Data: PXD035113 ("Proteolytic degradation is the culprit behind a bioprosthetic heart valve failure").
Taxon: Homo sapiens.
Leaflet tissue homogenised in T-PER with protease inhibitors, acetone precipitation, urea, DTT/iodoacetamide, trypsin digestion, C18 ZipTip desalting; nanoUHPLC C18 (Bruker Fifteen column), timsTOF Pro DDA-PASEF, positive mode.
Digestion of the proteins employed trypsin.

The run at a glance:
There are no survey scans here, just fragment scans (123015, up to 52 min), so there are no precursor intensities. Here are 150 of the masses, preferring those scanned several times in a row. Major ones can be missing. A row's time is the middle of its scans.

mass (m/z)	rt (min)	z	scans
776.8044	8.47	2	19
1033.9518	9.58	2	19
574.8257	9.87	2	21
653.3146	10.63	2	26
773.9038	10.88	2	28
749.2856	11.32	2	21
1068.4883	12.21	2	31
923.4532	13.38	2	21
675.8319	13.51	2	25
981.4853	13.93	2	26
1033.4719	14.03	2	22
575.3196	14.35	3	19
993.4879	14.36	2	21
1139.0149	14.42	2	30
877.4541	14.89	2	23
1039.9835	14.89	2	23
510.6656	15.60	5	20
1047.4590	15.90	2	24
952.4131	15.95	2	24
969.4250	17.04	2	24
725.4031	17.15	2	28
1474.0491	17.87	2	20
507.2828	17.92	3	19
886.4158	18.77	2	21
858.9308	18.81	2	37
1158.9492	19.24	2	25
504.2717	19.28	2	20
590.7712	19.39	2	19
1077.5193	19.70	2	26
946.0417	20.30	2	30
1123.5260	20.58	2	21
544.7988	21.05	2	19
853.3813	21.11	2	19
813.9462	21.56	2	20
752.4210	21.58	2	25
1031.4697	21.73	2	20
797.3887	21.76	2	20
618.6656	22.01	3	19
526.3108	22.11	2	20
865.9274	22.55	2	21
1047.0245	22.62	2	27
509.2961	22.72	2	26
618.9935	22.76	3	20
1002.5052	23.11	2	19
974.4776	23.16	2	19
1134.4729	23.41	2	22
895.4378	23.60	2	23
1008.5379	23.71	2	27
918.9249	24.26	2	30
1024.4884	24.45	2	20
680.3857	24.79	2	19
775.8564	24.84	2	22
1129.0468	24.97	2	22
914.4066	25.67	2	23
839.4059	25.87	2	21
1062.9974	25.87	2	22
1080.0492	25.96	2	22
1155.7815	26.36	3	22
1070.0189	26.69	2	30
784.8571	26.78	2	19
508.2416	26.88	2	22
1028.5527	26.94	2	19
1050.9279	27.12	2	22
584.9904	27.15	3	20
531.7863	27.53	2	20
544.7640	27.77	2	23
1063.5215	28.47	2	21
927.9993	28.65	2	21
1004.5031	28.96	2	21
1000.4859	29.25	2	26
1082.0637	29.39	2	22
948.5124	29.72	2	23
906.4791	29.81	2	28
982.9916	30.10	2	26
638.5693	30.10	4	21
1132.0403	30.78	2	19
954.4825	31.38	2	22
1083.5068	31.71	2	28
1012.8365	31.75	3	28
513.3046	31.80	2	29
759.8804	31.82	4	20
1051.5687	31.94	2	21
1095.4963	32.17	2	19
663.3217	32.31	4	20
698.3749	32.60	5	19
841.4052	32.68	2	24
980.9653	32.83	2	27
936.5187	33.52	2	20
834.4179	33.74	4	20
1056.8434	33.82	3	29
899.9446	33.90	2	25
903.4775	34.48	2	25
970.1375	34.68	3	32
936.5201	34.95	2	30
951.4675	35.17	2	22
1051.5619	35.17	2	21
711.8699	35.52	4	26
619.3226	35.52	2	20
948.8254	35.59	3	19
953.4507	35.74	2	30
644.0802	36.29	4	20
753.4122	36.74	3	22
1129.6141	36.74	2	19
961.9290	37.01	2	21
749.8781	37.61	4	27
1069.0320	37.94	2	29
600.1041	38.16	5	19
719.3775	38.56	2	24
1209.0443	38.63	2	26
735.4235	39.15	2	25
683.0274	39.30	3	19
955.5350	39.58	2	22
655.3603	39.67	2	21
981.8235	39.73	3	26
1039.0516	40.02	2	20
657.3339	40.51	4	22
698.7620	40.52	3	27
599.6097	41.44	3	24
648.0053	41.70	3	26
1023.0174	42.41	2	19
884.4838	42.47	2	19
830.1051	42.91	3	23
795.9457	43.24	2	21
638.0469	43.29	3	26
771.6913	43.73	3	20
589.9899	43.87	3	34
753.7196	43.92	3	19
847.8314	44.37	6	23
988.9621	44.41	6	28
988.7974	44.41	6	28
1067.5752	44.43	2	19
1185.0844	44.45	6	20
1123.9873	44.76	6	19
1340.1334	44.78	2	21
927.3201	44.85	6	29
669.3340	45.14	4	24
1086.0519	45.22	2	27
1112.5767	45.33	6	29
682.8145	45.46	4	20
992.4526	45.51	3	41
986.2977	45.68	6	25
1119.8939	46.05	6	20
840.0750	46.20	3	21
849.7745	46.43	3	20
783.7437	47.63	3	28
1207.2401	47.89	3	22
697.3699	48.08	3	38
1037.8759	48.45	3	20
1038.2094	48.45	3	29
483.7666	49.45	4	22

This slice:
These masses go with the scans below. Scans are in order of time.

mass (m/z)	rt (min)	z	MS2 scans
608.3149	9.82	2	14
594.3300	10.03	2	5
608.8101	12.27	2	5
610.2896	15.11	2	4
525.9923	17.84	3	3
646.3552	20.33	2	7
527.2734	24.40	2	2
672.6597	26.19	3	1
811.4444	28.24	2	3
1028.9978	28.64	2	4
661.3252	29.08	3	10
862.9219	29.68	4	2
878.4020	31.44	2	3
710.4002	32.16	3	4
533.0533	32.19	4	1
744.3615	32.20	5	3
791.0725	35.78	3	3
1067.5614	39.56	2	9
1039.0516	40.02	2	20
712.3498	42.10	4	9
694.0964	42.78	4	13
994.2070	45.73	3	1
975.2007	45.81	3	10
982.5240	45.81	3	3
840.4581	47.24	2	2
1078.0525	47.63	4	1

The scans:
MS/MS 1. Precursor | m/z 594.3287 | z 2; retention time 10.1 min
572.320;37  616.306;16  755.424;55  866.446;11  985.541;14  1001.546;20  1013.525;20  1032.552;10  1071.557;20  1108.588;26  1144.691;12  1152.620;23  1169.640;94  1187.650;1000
Interpreted peaks:
| m/z | ion |
|---|---|
| 1001.55 | y8 |
| 1013.53 | b9 |
| 755.42 | y6-17 |
| 1071.56 | y9-17 |
| 985.54 | a9 |
| 1187.65 | parent |
First choice: VSTQAEQLRR (toss-up, 60%); another sequence or form (toss-up, 40%)

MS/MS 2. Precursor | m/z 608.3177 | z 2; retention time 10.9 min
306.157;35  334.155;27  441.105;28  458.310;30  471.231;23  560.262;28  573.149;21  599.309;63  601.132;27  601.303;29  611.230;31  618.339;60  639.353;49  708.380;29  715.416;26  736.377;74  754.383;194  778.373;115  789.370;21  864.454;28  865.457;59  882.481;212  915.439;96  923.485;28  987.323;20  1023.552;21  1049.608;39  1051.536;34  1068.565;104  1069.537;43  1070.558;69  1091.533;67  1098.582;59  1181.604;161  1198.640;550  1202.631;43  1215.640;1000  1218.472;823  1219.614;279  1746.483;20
Interpreted peaks:
| m/z | ion |
|---|---|
| 639.35 | y5 |
| 754.38 | y6 +D |
| 882.48 | y7 +K |
| 1068.57 | y8 +W |
| 334.16 | b2 +FW |
| 1069.54 | b8 |
| 736.38 | y6-18 |
| 864.45 | y7-18 |
| 865.46 | y7-17 |
| 1051.54 | y8-17 |
| 915.44 | b7-17 |
| 306.16 | a2 |
| 599.31 | parent-18^2 |
First choice: FWKDNLQHK (near certain, 99%)

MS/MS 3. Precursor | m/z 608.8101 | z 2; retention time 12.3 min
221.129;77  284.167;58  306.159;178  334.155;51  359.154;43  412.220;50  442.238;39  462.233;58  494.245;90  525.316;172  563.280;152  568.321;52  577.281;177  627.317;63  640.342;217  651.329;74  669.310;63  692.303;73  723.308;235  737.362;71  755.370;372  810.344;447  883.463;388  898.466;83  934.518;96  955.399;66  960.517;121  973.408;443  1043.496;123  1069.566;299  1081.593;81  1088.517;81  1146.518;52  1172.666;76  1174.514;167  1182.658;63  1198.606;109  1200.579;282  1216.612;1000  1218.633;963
Compared with scan 2, the neutral mass is about 0.98 Da heavier. The peaks in common include that scan's b2. Shifted by that mass: scan 2's y5 to 640.34, y6 to 755.37, y7 to 883.46.
Interpreted peaks:
| m/z | ion |
|---|---|
| 525.32 | y4 |
| 640.34 | y5 +N[Deamidated] |
| 755.37 | y6 +D |
| 883.46 | y7 +K |
| 442.24 | y7^2 |
| 334.16 | b2 +FW |
| 577.28 | b4 +KD |
| 692.30 | b5 +N[Deamidated] |
| 737.36 | y6-18 |
| 306.16 | a2 |
| 1216.61 | parent |
| 359.15 | internal KDN[Deamidated] |
First choice: FWKDN[Deamidated]LQHK (near certain, 99%)

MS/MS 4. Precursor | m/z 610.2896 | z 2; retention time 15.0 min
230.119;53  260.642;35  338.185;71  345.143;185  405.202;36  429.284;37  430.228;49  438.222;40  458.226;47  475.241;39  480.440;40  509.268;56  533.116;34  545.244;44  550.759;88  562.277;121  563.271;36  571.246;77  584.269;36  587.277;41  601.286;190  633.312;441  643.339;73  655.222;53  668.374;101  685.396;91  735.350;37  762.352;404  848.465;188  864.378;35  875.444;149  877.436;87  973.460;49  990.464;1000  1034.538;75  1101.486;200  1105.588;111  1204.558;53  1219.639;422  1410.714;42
Interpreted peaks:
| m/z | ion |
|---|---|
| 338.19 | y2 +YR |
| 475.24 | y3 +H |
| 562.28 | y4 +S |
| 633.31 | y5 +A |
| 762.35 | y6 +E |
| 875.44 | y7 +I |
| 438.22 | y7^2 |
| 990.46 | y8 +D |
| 345.14 | b3 +TQD |
| 458.23 | b4 +I |
| 587.28 | b5 +E |
| 545.24 | y4-17 |
| 1101.49 | y9-17 |
| 550.76 | y9-18^2 |
| 864.38 | b8-18 |
| 430.23 | a4 |
| 601.29 | parent-18^2 |
First choice: TQDIEASHYR (near certain, 99%)

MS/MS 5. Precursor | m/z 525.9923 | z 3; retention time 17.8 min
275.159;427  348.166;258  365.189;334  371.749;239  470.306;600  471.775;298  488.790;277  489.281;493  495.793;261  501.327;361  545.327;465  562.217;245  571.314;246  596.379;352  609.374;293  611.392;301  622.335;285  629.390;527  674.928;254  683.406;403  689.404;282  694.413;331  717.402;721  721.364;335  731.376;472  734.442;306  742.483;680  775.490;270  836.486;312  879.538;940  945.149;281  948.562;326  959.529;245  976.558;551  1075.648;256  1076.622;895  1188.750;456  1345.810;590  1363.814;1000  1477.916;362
Interpreted peaks:
| m/z | ion |
|---|---|
| 629.39 | y5 |
| 742.48 | y6 +I |
| 371.75 | y6^2 |
| 879.54 | y7 +H |
| 1363.81 | y11 |
| 470.31 | b4 |
| 495.79 | y8-17^2 |
| 545.33 | y9-17^2 |
| 609.37 | y10-17^2 |
| 1345.81 | y11-18 |
First choice: VIEKVQHIQLLQK (very likely, 90%)

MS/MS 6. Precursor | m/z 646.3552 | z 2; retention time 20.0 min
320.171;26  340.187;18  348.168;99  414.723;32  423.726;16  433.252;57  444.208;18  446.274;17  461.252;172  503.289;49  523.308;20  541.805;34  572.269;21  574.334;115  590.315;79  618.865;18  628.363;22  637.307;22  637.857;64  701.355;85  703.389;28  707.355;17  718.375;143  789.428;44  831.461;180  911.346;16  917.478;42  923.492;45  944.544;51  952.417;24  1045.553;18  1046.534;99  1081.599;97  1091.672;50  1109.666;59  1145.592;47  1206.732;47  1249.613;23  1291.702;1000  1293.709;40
Interpreted peaks:
| m/z | ion |
|---|---|
| 590.32 | y5 |
| 718.38 | y6 +Q |
| 831.46 | y7 +L |
| 461.25 | b4 |
| 574.33 | b5 +L |
| 1145.59 | b10 |
| 701.36 | y6-17 |
| 1291.70 | parent |
| 444.21 | internal QTVD |
First choice: KFQGLQQTVDK (very likely, 90%)

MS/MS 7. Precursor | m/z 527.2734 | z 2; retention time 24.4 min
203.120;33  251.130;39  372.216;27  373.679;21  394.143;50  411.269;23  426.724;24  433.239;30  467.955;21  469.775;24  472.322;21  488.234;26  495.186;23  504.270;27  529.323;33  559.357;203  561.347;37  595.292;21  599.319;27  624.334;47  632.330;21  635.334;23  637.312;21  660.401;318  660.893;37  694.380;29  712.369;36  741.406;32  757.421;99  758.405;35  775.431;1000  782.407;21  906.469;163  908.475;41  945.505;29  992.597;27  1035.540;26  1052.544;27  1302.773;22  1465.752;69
Interpreted peaks:
| m/z | ion |
|---|---|
| 472.32 | y4 |
| 559.36 | y5 +S |
| 660.40 | y6 +T |
| 775.43 | y7 +D |
| 906.47 | y8 +M |
| 394.14 | b3 +FMD |
| 495.19 | b4 +T |
| 757.42 | y7-18 |
| 758.41 | y7-17 |
First choice: FMDTSALIR (near certain, 99%)

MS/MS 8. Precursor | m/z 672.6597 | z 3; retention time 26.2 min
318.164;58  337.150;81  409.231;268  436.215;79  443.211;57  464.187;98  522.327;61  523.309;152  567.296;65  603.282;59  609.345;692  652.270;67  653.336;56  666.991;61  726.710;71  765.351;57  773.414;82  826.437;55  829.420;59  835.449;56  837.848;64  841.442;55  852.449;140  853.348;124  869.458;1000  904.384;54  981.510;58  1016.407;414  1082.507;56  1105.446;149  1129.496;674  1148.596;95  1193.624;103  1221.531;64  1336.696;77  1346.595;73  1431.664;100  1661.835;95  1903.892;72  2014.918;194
Interpreted peaks:
| m/z | ion |
|---|---|
| 409.23 | y3 +PHR |
| 609.35 | y5 +SL |
| 869.46 | y7 +P[Oxidation]F |
| 1661.84 | y13 |
| 852.45 | y7-17 |
| 337.15 | b3-18 |
| 853.35 | b7-18 |
| 1016.41 | b8-18 |
| 1129.50 | b9-18 |
| 666.99 | parent-17^3 |
First choice: EPQDTYHYLP[Oxidation]FSLPHR (toss-up, 40%); another sequence or form (toss-up, 60%)

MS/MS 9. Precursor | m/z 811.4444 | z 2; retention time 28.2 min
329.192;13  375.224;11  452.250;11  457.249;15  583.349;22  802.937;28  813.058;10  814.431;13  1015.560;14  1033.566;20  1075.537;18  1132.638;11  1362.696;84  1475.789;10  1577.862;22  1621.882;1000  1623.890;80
Interpreted peaks:
| m/z | ion |
|---|---|
| 375.22 | y3 +DIK |
| 583.35 | b5 |
| 1033.57 | b9 |
| 1132.64 | b10 +V |
| 1362.70 | b12 +DD |
| 1475.79 | b13 +I |
| 1015.56 | b9-18 |
| 802.94 | parent-17^2 |
| 1621.88 | parent |
First choice: RDVVLTTTFVDDIK (very likely, 90%)

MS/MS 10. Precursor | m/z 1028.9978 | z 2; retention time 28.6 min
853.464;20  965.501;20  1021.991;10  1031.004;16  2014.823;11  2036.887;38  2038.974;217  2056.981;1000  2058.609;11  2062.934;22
Interpreted peaks:
| m/z | ion |
|---|---|
| 853.46 | y7 |
| 2056.98 | parent |
First choice: [Carbamidomethyl]-EPQDTYHYLPFSLPHR (long shot, 20%); EPQDTYH[Carbamidomethyl]YLPFSLPHR (long shot, 10%); another sequence or form (likely, 70%)

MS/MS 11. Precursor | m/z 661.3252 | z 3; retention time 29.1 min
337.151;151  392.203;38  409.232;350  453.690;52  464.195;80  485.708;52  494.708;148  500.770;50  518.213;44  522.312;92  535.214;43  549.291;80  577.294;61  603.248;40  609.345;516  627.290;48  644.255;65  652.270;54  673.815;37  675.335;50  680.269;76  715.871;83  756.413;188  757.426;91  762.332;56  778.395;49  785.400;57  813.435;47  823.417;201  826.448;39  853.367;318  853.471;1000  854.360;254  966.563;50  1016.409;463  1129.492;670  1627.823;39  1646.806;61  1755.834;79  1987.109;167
Interpreted peaks:
| m/z | ion |
|---|---|
| 409.23 | y3 +PHR |
| 522.31 | y4 +L |
| 609.35 | y5 +S |
| 756.41 | y6 +F |
| 853.47 | y7 +P |
| 966.56 | y8 +L |
| 823.42 | y13^2 |
| 337.15 | b3 +E[Dehydrated]PQ |
| 1016.41 | b8 |
| 1129.49 | b9 +L |
| 392.20 | y3-17 |
| 1627.82 | y13-18 |
| 1755.83 | y14-18 |
| 535.21 | b5-18 |
| 464.20 | internal YHY |
First choice: E[Dehydrated]PQDTYHYLPFSLPHR (likely, 75%); EPQDT[Dehydrated]YHYLPFSLPHR (long shot, 10%); EPQD[Dehydrated]TYHYLPFSLPHR (long shot, 5%); another sequence or form (long shot, 10%)

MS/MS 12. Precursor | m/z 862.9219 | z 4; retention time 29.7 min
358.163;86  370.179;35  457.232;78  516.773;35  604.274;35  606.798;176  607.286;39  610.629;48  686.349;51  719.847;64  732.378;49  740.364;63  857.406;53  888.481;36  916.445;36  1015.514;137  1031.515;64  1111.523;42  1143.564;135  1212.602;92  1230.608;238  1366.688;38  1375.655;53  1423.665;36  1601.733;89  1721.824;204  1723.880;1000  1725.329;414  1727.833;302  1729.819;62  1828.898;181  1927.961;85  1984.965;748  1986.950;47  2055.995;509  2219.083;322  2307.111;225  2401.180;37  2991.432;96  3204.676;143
Interpreted peaks:
| m/z | ion |
|---|---|
| 719.85 | y12^2 |
| 1601.73 | y13 +Y |
| 1729.82 | y14 +Q |
| 1828.90 | y15 +V |
| 1927.96 | y16 +V |
| 1984.97 | y17 +G |
| 2056.00 | y18 +A |
| 2219.08 | y19 +Y |
| 740.36 | y19^3 |
| 358.16 | b3 +DEL |
| 457.23 | b4 +V |
| 1015.51 | b9 |
| 1143.56 | b10 +Q |
| 1230.61 | b11 +S |
| 1423.67 | y25-18^2 |
| 1212.60 | b11-18 |
| 606.80 | b11-18^2 |
| 607.29 | b11-17^2 |
| 1375.66 | b12-18 |
| 604.27 | internal PGQSYA |
First choice: DELVKFEPGQSYAGVVQYSHSQMQEHVSLR (very likely, 90%)

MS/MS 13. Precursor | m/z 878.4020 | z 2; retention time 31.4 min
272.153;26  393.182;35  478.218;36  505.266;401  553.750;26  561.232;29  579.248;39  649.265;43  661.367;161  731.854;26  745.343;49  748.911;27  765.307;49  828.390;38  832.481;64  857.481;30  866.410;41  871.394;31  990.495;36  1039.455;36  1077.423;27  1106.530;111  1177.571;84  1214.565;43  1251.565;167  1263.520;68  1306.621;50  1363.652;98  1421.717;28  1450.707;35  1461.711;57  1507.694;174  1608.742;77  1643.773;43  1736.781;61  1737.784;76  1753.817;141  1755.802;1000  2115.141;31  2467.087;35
Interpreted peaks:
| m/z | ion |
|---|---|
| 505.27 | y4 |
| 661.37 | y5 +R |
| 1106.53 | y9 |
| 1177.57 | y10 +A |
| 1306.62 | y11 +E |
| 1363.65 | y12 +G |
| 1507.69 | y14 +GS |
| 393.18 | b4 |
| 579.25 | b6 +GE |
| 765.31 | b8 +AD |
| 1251.57 | b12 |
| 1608.74 | b15 +PLF |
| 745.34 | y14-18^2 |
| 561.23 | b6-18 |
| 1077.42 | b11-18 |
| 1755.80 | parent |
First choice: TFGSGEADC[Carbamidomethyl]GLRPLFE (near certain, 99%)

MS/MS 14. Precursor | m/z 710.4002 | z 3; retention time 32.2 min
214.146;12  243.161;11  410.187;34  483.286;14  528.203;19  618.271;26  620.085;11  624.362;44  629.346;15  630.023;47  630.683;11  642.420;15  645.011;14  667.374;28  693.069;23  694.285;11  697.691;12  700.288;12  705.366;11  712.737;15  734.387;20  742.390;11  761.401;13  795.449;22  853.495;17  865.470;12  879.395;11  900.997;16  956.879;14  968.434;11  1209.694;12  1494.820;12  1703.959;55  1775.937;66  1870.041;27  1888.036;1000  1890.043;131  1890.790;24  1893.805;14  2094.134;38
Interpreted peaks:
| m/z | ion |
|---|---|
| 642.42 | y5 |
| 1209.69 | y10 |
| 1703.96 | y14 |
| 1888.04 | y16 +PS |
| 630.02 | y16^3 |
| 629.35 | b11^2 |
| 795.45 | y13-17^2 |
| 1870.04 | y16-18 |
First choice: LQPSPLFHSHLETLQLLR (very likely, 90%)

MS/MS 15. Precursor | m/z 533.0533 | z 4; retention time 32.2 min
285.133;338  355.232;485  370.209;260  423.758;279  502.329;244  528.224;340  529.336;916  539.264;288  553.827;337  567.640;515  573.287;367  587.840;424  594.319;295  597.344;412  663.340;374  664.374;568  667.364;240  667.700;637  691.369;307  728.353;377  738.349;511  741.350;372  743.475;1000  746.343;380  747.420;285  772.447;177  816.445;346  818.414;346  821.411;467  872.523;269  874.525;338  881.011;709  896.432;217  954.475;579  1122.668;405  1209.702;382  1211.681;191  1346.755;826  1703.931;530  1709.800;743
Interpreted peaks:
| m/z | ion |
|---|---|
| 529.34 | y4 |
| 743.48 | y6 +TL |
| 872.52 | y7 +E |
| 1122.67 | y9 +HL |
| 1209.70 | y10 +S |
| 1346.76 | y11 +H |
| 747.42 | y12^2 +F |
| 1703.93 | y14 +PL |
| 355.23 | internal LQL |
First choice: LQPSPLFHSHLETLQLLR (very likely, 90%)

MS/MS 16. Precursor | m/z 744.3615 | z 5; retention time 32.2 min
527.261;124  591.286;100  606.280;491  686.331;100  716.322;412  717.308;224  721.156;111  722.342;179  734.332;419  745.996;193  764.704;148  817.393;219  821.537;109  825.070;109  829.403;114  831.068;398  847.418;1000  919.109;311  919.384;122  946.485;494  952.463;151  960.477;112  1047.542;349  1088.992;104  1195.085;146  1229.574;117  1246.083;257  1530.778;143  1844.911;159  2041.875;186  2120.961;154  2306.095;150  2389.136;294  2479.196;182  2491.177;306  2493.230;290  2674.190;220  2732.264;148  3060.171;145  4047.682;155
Interpreted peaks:
| m/z | ion |
|---|---|
| 606.28 | y5 |
| 734.33 | y6 +Q |
| 847.42 | y7 +L |
| 946.49 | y8 +V |
| 1047.54 | y9 +T |
| 1530.78 | b13 |
| 2306.10 | b20 |
| 716.32 | y6-18 |
| 717.31 | y6-17 |
| 829.40 | y7-18 |
| 2389.14 | b21-18 |
| 1195.09 | b21-18^2 |
First choice: TPGIWLLHC[Carbamidomethyl]HVTDHIHAGMETTYTVLQNEDTK (toss-up, 60%); another sequence or form (toss-up, 40%)

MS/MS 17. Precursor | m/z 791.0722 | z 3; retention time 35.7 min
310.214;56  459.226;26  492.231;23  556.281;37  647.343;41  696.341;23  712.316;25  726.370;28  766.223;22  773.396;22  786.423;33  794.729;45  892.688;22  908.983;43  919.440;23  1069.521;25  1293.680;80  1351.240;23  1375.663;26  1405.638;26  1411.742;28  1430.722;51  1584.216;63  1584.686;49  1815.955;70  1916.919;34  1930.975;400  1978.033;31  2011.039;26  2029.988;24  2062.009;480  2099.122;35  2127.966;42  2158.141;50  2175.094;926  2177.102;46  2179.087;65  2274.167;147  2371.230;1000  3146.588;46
Interpreted peaks:
| m/z | ion |
|---|---|
| 1293.68 | y11 |
| 647.34 | y11^2 |
| 1430.72 | y12 +H |
| 1815.96 | y16 |
| 1930.98 | y17 +D |
| 2062.01 | y18 +M |
| 2175.09 | y19 +L |
| 2274.17 | y20 +V |
| 310.21 | b3 +PVL |
| 556.28 | b5 +MD |
| 2371.23 | parent |
| 459.23 | internal VLMD |
First choice: PVLMDGIQSHPQKPFYTVGEK (likely, 70%); another sequence or form (long shot, 30%)

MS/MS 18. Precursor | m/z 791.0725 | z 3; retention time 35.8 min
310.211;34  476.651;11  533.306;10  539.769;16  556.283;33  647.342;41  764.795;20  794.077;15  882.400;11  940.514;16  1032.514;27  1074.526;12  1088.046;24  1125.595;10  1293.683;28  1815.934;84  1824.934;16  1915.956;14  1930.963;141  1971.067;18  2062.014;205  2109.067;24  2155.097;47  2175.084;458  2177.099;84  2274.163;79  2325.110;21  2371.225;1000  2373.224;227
Interpreted peaks:
| m/z | ion |
|---|---|
| 1293.68 | y11 |
| 647.34 | y11^2 |
| 1815.93 | y16 |
| 1930.96 | y17 +D |
| 2062.01 | y18 +M |
| 2175.08 | y19 +L |
| 1088.05 | y19^2 |
| 2274.16 | y20 +V |
| 310.21 | b3 +PVL |
| 556.28 | b5 +MD |
| 539.77 | b10^2 |
First choice: PVLMDGIQSHPQKPFYTVGEK (very likely, 90%)

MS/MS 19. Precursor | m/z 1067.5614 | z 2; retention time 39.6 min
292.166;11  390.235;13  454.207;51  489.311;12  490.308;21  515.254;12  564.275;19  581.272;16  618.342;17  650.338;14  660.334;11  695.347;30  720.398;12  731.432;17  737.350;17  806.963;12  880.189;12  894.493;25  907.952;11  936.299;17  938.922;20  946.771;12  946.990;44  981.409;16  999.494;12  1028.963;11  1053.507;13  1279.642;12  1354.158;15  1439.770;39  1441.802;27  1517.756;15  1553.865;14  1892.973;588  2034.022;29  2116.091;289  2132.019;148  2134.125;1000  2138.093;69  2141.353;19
Interpreted peaks: -
First choice: unknown

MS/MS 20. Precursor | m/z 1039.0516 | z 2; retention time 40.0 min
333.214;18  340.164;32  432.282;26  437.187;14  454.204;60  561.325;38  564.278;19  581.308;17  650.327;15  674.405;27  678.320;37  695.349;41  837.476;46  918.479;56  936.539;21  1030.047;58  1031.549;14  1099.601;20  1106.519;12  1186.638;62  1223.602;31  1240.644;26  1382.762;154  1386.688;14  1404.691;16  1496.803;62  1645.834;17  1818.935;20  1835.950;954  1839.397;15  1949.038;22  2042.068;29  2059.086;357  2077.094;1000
Interpreted peaks:
| m/z | ion |
|---|---|
| 333.21 | y3 +VSK |
| 432.28 | y4 +V |
| 561.33 | y5 +E |
| 674.41 | y6 +L |
| 837.48 | y7 +Y |
| 936.54 | y8 +V |
| 1099.60 | y9 +Y |
| 1186.64 | y10 +S |
| 1382.76 | y12 +PV |
| 1496.80 | y13 +N |
| 1835.95 | y17 |
| 918.48 | y17^2 |
| 1949.04 | y18 +L |
| 581.31 | b6 |
| 695.35 | b7 +N |
| 1240.64 | b12 |
| 1645.83 | b15 +YLE |
| 1818.94 | y17-17 |
| 564.28 | b6-17 |
| 678.32 | b7-17 |
| 1223.60 | b12-17 |
| 1386.69 | b13-17 |
| 1030.05 | parent-18^2 |
| 2077.09 | parent |
| 340.16 | internal QNP |
| 454.20 | internal PGGQN |
First choice: QLPGGQNPVSYVYLEVVSK (near certain, 99%)

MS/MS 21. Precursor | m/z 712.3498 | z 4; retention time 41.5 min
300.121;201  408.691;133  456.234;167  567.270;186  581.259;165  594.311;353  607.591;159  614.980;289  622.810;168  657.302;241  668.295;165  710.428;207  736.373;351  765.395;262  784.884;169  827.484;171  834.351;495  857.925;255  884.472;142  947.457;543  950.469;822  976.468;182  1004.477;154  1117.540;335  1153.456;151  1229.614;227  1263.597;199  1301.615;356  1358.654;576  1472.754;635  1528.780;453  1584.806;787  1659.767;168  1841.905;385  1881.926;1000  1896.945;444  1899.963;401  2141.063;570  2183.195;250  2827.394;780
Interpreted peaks:
| m/z | ion |
|---|---|
| 622.81 | y10^2 |
| 1358.65 | y11 +N |
| 736.37 | y12^2 +L |
| 1584.81 | y13 +L |
| 1899.96 | y15 +WE |
| 950.47 | y15^2 |
| 834.35 | b8 |
| 947.46 | b9 +I |
| 567.27 | b10^2 +W |
| 1881.93 | y15-18 |
| 408.69 | b8-18^2 |
First choice: SM[Oxidation]GGKEDLIWELLNQAQEH[Carbamidomethyl]FGKDK (long shot, 15%); SM[Oxidation]GGKEDLIWELLNQAQEHFGK[Carbamidomethyl]DK (long shot, 10%); SM[Oxidation]GGKEDLIWELLNQAQEHFGKD[Carbamidomethyl]K (long shot, 5%); another sequence or form (likely, 70%)

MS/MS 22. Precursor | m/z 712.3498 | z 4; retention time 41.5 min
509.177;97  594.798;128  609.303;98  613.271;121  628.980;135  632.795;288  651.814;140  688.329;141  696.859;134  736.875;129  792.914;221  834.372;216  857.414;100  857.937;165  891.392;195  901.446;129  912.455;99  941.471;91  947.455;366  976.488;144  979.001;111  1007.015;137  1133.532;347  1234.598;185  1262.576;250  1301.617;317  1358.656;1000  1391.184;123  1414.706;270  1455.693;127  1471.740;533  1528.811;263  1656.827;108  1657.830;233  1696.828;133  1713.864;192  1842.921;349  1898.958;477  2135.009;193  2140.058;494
Interpreted peaks:
| m/z | ion |
|---|---|
| 1358.66 | y11 |
| 1471.74 | y12 +L |
| 792.91 | y13^2 +L |
| 1713.86 | y14 +E |
| 1007.02 | y16^2 +IW |
| 834.37 | b8 |
| 947.46 | b9 +I |
| 1133.53 | b10 +W |
| 1262.58 | b11 +E |
| 688.33 | b12^2 +L |
| 901.45 | b16^2 |
| 1696.83 | y14-17 |
| 941.47 | y15-18^2 |
| 857.41 | b15-17^2 |
First choice: SM[Oxidation]GGKEDLIWELLNQAQEH[Carbamidomethyl]FGKDK (long shot, 15%); SM[Oxidation]GGKEDLIWELLNQAQEHFGK[Carbamidomethyl]DK (long shot, 10%); SM[Oxidation]GGKEDLIWELLNQAQEHFGKD[Carbamidomethyl]K (long shot, 5%); another sequence or form (likely, 70%)

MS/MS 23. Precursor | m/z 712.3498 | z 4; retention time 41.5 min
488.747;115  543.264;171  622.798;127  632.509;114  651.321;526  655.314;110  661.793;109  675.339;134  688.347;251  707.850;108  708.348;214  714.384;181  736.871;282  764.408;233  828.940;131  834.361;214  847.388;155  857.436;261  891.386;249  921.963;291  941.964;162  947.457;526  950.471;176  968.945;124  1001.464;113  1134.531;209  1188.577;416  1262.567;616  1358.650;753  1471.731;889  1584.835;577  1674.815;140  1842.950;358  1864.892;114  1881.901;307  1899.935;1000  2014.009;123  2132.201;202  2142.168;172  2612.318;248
Interpreted peaks:
| m/z | ion |
|---|---|
| 622.80 | y10^2 |
| 1358.65 | y11 +N |
| 1471.73 | y12 +L |
| 1584.84 | y13 +L |
| 857.44 | y14^2 +E |
| 1899.94 | y15 +W |
| 950.47 | y15^2 |
| 2612.32 | y22 |
| 834.36 | b8 |
| 947.46 | b9 +I |
| 1262.57 | b11 +WE |
| 1881.90 | y15-18 |
| 941.96 | y15-17^2 |
| 707.85 | parent-18^4 |
First choice: SM[Oxidation]GGKEDLIWELLNQAQEH[Carbamidomethyl]FGKDK (long shot, 15%); SM[Oxidation]GGKEDLIWELLNQAQEHFGK[Carbamidomethyl]DK (long shot, 10%); SM[Oxidation]GGKEDLIWELLNQAQEHFGKD[Carbamidomethyl]K (long shot, 5%); another sequence or form (likely, 70%)

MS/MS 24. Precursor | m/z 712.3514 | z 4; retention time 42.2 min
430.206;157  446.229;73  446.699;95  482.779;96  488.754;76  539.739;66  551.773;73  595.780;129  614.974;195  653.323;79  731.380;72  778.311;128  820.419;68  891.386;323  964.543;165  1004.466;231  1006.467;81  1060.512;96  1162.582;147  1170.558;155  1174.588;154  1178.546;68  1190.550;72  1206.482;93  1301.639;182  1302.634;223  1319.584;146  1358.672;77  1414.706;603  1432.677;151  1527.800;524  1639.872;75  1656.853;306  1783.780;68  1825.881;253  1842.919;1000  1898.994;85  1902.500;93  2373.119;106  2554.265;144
Interpreted peaks:
| m/z | ion |
|---|---|
| 731.38 | y6 |
| 1301.64 | y11 |
| 1414.71 | y12 +L |
| 1527.80 | y13 +L |
| 1656.85 | y14 +E |
| 1842.92 | y15 +W |
| 614.97 | y15^3 |
| 778.31 | b7 |
| 891.39 | b8 +L |
| 1004.47 | b9 +I |
| 1190.55 | b10 +W |
| 595.78 | b10^2 |
| 1319.58 | b11 +E |
| 1432.68 | b12 +L |
| 1170.56 | y10-17 |
| 820.42 | y14-17^2 |
| 1825.88 | y15-17 |
| 1302.63 | y11 iso1 |
First choice: SM[Oxidation]GGK[Carbamidomethyl]EDLIWELLNQAQEHFGKDK (long shot, 10%); [Carbamidomethyl]-SM[Oxidation]GGKEDLIWELLNQAQEHFGKDK (long shot, 10%); SM[Oxidation]GGKED[Carbamidomethyl]LIWELLNQAQEHFGKDK (long shot, 5%); SM[Oxidation]GGKE[Carbamidomethyl]DLIWELLNQAQEHFGKDK (long shot, 5%); another sequence or form (likely, 70%)

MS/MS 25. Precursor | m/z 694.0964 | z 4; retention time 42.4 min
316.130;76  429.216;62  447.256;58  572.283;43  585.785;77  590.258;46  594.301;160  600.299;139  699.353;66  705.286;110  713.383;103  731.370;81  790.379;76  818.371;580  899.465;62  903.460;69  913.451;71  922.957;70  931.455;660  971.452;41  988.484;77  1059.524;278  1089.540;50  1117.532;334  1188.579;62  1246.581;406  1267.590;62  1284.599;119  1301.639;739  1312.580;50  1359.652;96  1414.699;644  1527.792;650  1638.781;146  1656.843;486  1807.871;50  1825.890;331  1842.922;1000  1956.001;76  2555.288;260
Interpreted peaks:
| m/z | ion |
|---|---|
| 447.26 | y4 |
| 988.48 | y8 |
| 1059.52 | y9 +A |
| 594.30 | y10^2 +Q |
| 1301.64 | y11 +N |
| 1414.70 | y12 +L |
| 1527.79 | y13 +L |
| 1656.84 | y14 +E |
| 1842.92 | y15 +W |
| 1956.00 | y16 +I |
| 2555.29 | y22 |
| 590.26 | b6 |
| 705.29 | b7 +D |
| 818.37 | b8 +L |
| 931.46 | b9 +I |
| 1117.53 | b10 +W |
| 1246.58 | b11 +E |
| 1359.65 | b12 +L |
| 713.38 | y6-18 |
| 971.45 | y8-17 |
| 585.79 | y10-17^2 |
| 1284.60 | y11-17 |
| 699.35 | y12-17^2 |
| 1825.89 | y15-17 |
| 913.45 | b9-18 |
| 790.38 | a8 |
| 903.46 | a9 |
| 1089.54 | a10 |
| 316.13 | internal WE |
| 429.22 | internal IWE |
First choice: SMGGKEDLIWELLNQAQEHFGKDK (near certain, 99%)

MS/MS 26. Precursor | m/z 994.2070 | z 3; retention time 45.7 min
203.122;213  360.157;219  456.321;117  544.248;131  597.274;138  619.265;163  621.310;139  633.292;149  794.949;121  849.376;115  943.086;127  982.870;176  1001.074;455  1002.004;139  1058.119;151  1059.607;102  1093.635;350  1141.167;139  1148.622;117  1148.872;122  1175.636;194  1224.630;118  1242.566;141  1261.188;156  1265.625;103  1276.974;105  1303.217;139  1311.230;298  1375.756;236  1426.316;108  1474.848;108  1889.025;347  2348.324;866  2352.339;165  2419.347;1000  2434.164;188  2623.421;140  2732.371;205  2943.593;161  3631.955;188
Interpreted peaks:
| m/z | ion |
|---|---|
| 456.32 | y4 |
| 1059.61 | y9 |
| 1001.07 | y17^2 |
| 2348.32 | y20 +YAL |
| 2419.35 | y21 +A |
| 1311.23 | y23^2 +TT |
| 1375.76 | y24^2 +E |
| 360.16 | b3 +MVE |
| 633.29 | b6 +TTA |
| 544.25 | b5-18 |
| 849.38 | b8-18 |
| 203.12 | a2 |
First choice: MVETTAYALLTSLNLK[Carbamidomethyl]DINYVNPVIK (long shot, 20%); MVETTAYALLTSLNLKD[Carbamidomethyl]INYVNPVIK (long shot, 15%); another sequence or form (likely, 65%)

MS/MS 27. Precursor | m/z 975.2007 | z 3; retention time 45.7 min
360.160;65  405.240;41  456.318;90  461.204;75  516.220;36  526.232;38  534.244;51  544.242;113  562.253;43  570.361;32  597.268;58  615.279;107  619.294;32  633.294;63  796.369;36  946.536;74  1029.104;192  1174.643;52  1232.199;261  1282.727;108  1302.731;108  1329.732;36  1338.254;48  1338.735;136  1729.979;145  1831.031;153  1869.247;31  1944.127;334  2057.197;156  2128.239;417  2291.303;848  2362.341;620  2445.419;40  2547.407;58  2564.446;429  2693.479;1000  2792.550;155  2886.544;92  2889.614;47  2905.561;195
Interpreted peaks:
| m/z | ion |
|---|---|
| 456.32 | y4 |
| 570.36 | y5 +N |
| 946.54 | y8 +NYV |
| 1174.64 | y10 +DI |
| 1302.73 | y11 +K |
| 1729.98 | y15 |
| 1831.03 | y16 +T |
| 1944.13 | y17 +L |
| 2057.20 | y18 +L |
| 1029.10 | y18^2 |
| 2128.24 | y19 +A |
| 2291.30 | y20 +Y |
| 2362.34 | y21 +A |
| 1232.20 | y22^2 +T |
| 2564.45 | y23 +T |
| 1282.73 | y23^2 |
| 2693.48 | y24 +E |
| 2792.55 | y25 +V |
| 360.16 | b3 +MVE |
| 461.20 | b4 +T |
| 562.25 | b5 +T |
| 633.29 | b6 +A |
| 2547.41 | y23-17 |
| 1338.25 | y24-18^2 |
| 1338.74 | y24-17^2 |
| 544.24 | b5-18 |
| 615.28 | b6-18 |
First choice: MVETTAYALLTSLNLKDINYVNPVIK (near certain, 99%)

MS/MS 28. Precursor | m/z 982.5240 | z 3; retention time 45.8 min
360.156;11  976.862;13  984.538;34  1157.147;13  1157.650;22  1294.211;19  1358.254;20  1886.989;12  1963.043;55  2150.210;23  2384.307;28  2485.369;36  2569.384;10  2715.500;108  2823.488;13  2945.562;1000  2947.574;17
Interpreted peaks:
| m/z | ion |
|---|---|
| 2150.21 | y19 |
| 1157.15 | y20^2 +Y |
| 2384.31 | y21 +A |
| 2485.37 | y22 +T |
| 2715.50 | y24 +ET |
| 1358.25 | y24^2 |
| 360.16 | b3 +MVE |
| 1886.99 | b17 |
| 2569.38 | y23-17 |
| 976.86 | parent-17^3 |
| 2945.56 | parent |
| 1157.65 | y20^2 iso1 |
First choice: MVETTAYALLTSLNLKDINYVNPVIK plus a sodium ion in place of a proton (+21.982 Da), site not determined (toss-up, 40%); another sequence or form (toss-up, 60%)

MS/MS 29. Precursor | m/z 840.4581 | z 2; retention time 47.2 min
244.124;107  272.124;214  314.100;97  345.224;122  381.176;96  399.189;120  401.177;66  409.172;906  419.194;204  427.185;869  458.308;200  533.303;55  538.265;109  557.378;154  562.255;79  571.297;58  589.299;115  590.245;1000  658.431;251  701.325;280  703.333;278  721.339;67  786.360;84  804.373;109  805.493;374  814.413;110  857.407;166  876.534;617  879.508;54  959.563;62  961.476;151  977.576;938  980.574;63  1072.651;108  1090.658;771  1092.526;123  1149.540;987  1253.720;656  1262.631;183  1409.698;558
Interpreted peaks:
| m/z | ion |
|---|---|
| 345.22 | y3 +GIR |
| 458.31 | y4 +I |
| 557.38 | y5 +V |
| 658.43 | y6 +T |
| 805.49 | y7 +F |
| 876.53 | y8 +A |
| 977.58 | y9 +T |
| 1090.66 | y10 +L |
| 1253.72 | y11 +Y |
| 314.10 | b3 +EN[Ammonia-loss]S |
| 427.19 | b4 +L |
| 590.25 | b5 +Y |
| 703.33 | b6 +L |
| 804.37 | b7 +T |
| 959.56 | y9-18 |
| 1072.65 | y10-18 |
| 409.17 | b4-18 |
| 786.36 | b7-18 |
| 857.41 | b8-18 |
| 399.19 | a4 |
First choice: EN[Ammonia-loss]SLYLTAFTVIGIR (likely, 70%); another sequence or form (long shot, 30%)

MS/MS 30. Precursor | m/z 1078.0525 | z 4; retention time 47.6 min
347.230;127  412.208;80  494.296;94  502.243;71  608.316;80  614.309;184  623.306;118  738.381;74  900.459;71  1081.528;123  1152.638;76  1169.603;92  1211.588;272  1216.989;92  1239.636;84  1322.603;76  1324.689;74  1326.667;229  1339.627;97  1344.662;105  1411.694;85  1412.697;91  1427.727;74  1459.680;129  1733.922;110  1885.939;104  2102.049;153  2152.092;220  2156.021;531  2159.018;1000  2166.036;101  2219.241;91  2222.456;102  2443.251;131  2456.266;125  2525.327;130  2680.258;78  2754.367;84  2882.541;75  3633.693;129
Interpreted peaks:
| m/z | ion |
|---|---|
| 347.23 | y3 +LSK |
| 494.30 | y4 +F |
| 1339.63 | y11 |
| 1211.59 | y21^2 |
| 2443.25 | b23 |
| 1322.60 | y11-17 |
| 614.31 | b11-17^2 |
| 1326.67 | b12-17 |
| 900.46 | b17-17^2 |
| 2882.54 | b27-17 |
First choice: FDPAKLDQIESVITATSANTQLVLETLAQMDDLQDFLSK (toss-up, 60%); another sequence or form (toss-up, 40%)

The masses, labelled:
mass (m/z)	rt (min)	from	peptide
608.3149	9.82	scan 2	FWKDNLQHK
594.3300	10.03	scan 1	VSTQAEQLRR (uncertain)
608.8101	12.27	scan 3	FWKDN[Deamidated]LQHK
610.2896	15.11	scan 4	TQDIEASHYR
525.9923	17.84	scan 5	VIEKVQHIQLLQK
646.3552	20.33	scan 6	KFQGLQQTVDK
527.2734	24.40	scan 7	FMDTSALIR
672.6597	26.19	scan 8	EPQDTYHYLP[Oxidation]FSLPHR (only a guess)
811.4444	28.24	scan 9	RDVVLTTTFVDDIK
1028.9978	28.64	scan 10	[Carbamidomethyl]-EPQDTYHYLPFSLPHR (only a guess)
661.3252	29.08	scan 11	E[Dehydrated]PQDTYHYLPFSLPHR (site uncertain)
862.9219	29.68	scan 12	DELVKFEPGQSYAGVVQYSHSQMQEHVSLR
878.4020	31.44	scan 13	TFGSGEADC[Carbamidomethyl]GLRPLFE
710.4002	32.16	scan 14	LQPSPLFHSHLETLQLLR
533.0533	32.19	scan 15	LQPSPLFHSHLETLQLLR
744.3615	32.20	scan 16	TPGIWLLHC[Carbamidomethyl]HVTDHIHAGMETTYTVLQNEDTK (uncertain)
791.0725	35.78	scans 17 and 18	PVLMDGIQSHPQKPFYTVGEK
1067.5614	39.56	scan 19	unknown
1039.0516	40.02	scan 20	QLPGGQNPVSYVYLEVVSK
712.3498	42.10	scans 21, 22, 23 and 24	SM[Oxidation]GGKEDLIWELLNQAQEH[Carbamidomethyl]FGKDK (only a guess)
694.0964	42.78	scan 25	SMGGKEDLIWELLNQAQEHFGKDK
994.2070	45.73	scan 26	MVETTAYALLTSLNLK[Carbamidomethyl]DINYVNPVIK (only a guess)
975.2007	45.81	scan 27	MVETTAYALLTSLNLKDINYVNPVIK
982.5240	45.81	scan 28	MVETTAYALLTSLNLKDINYVNPVIK + a sodium ion in place of a proton (+21.982 Da) (site open) (only a guess)
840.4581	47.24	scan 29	EN[Ammonia-loss]SLYLTAFTVIGIR (uncertain)
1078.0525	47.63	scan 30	FDPAKLDQIESVITATSANTQLVLETLAQMDDLQDFLSK (uncertain)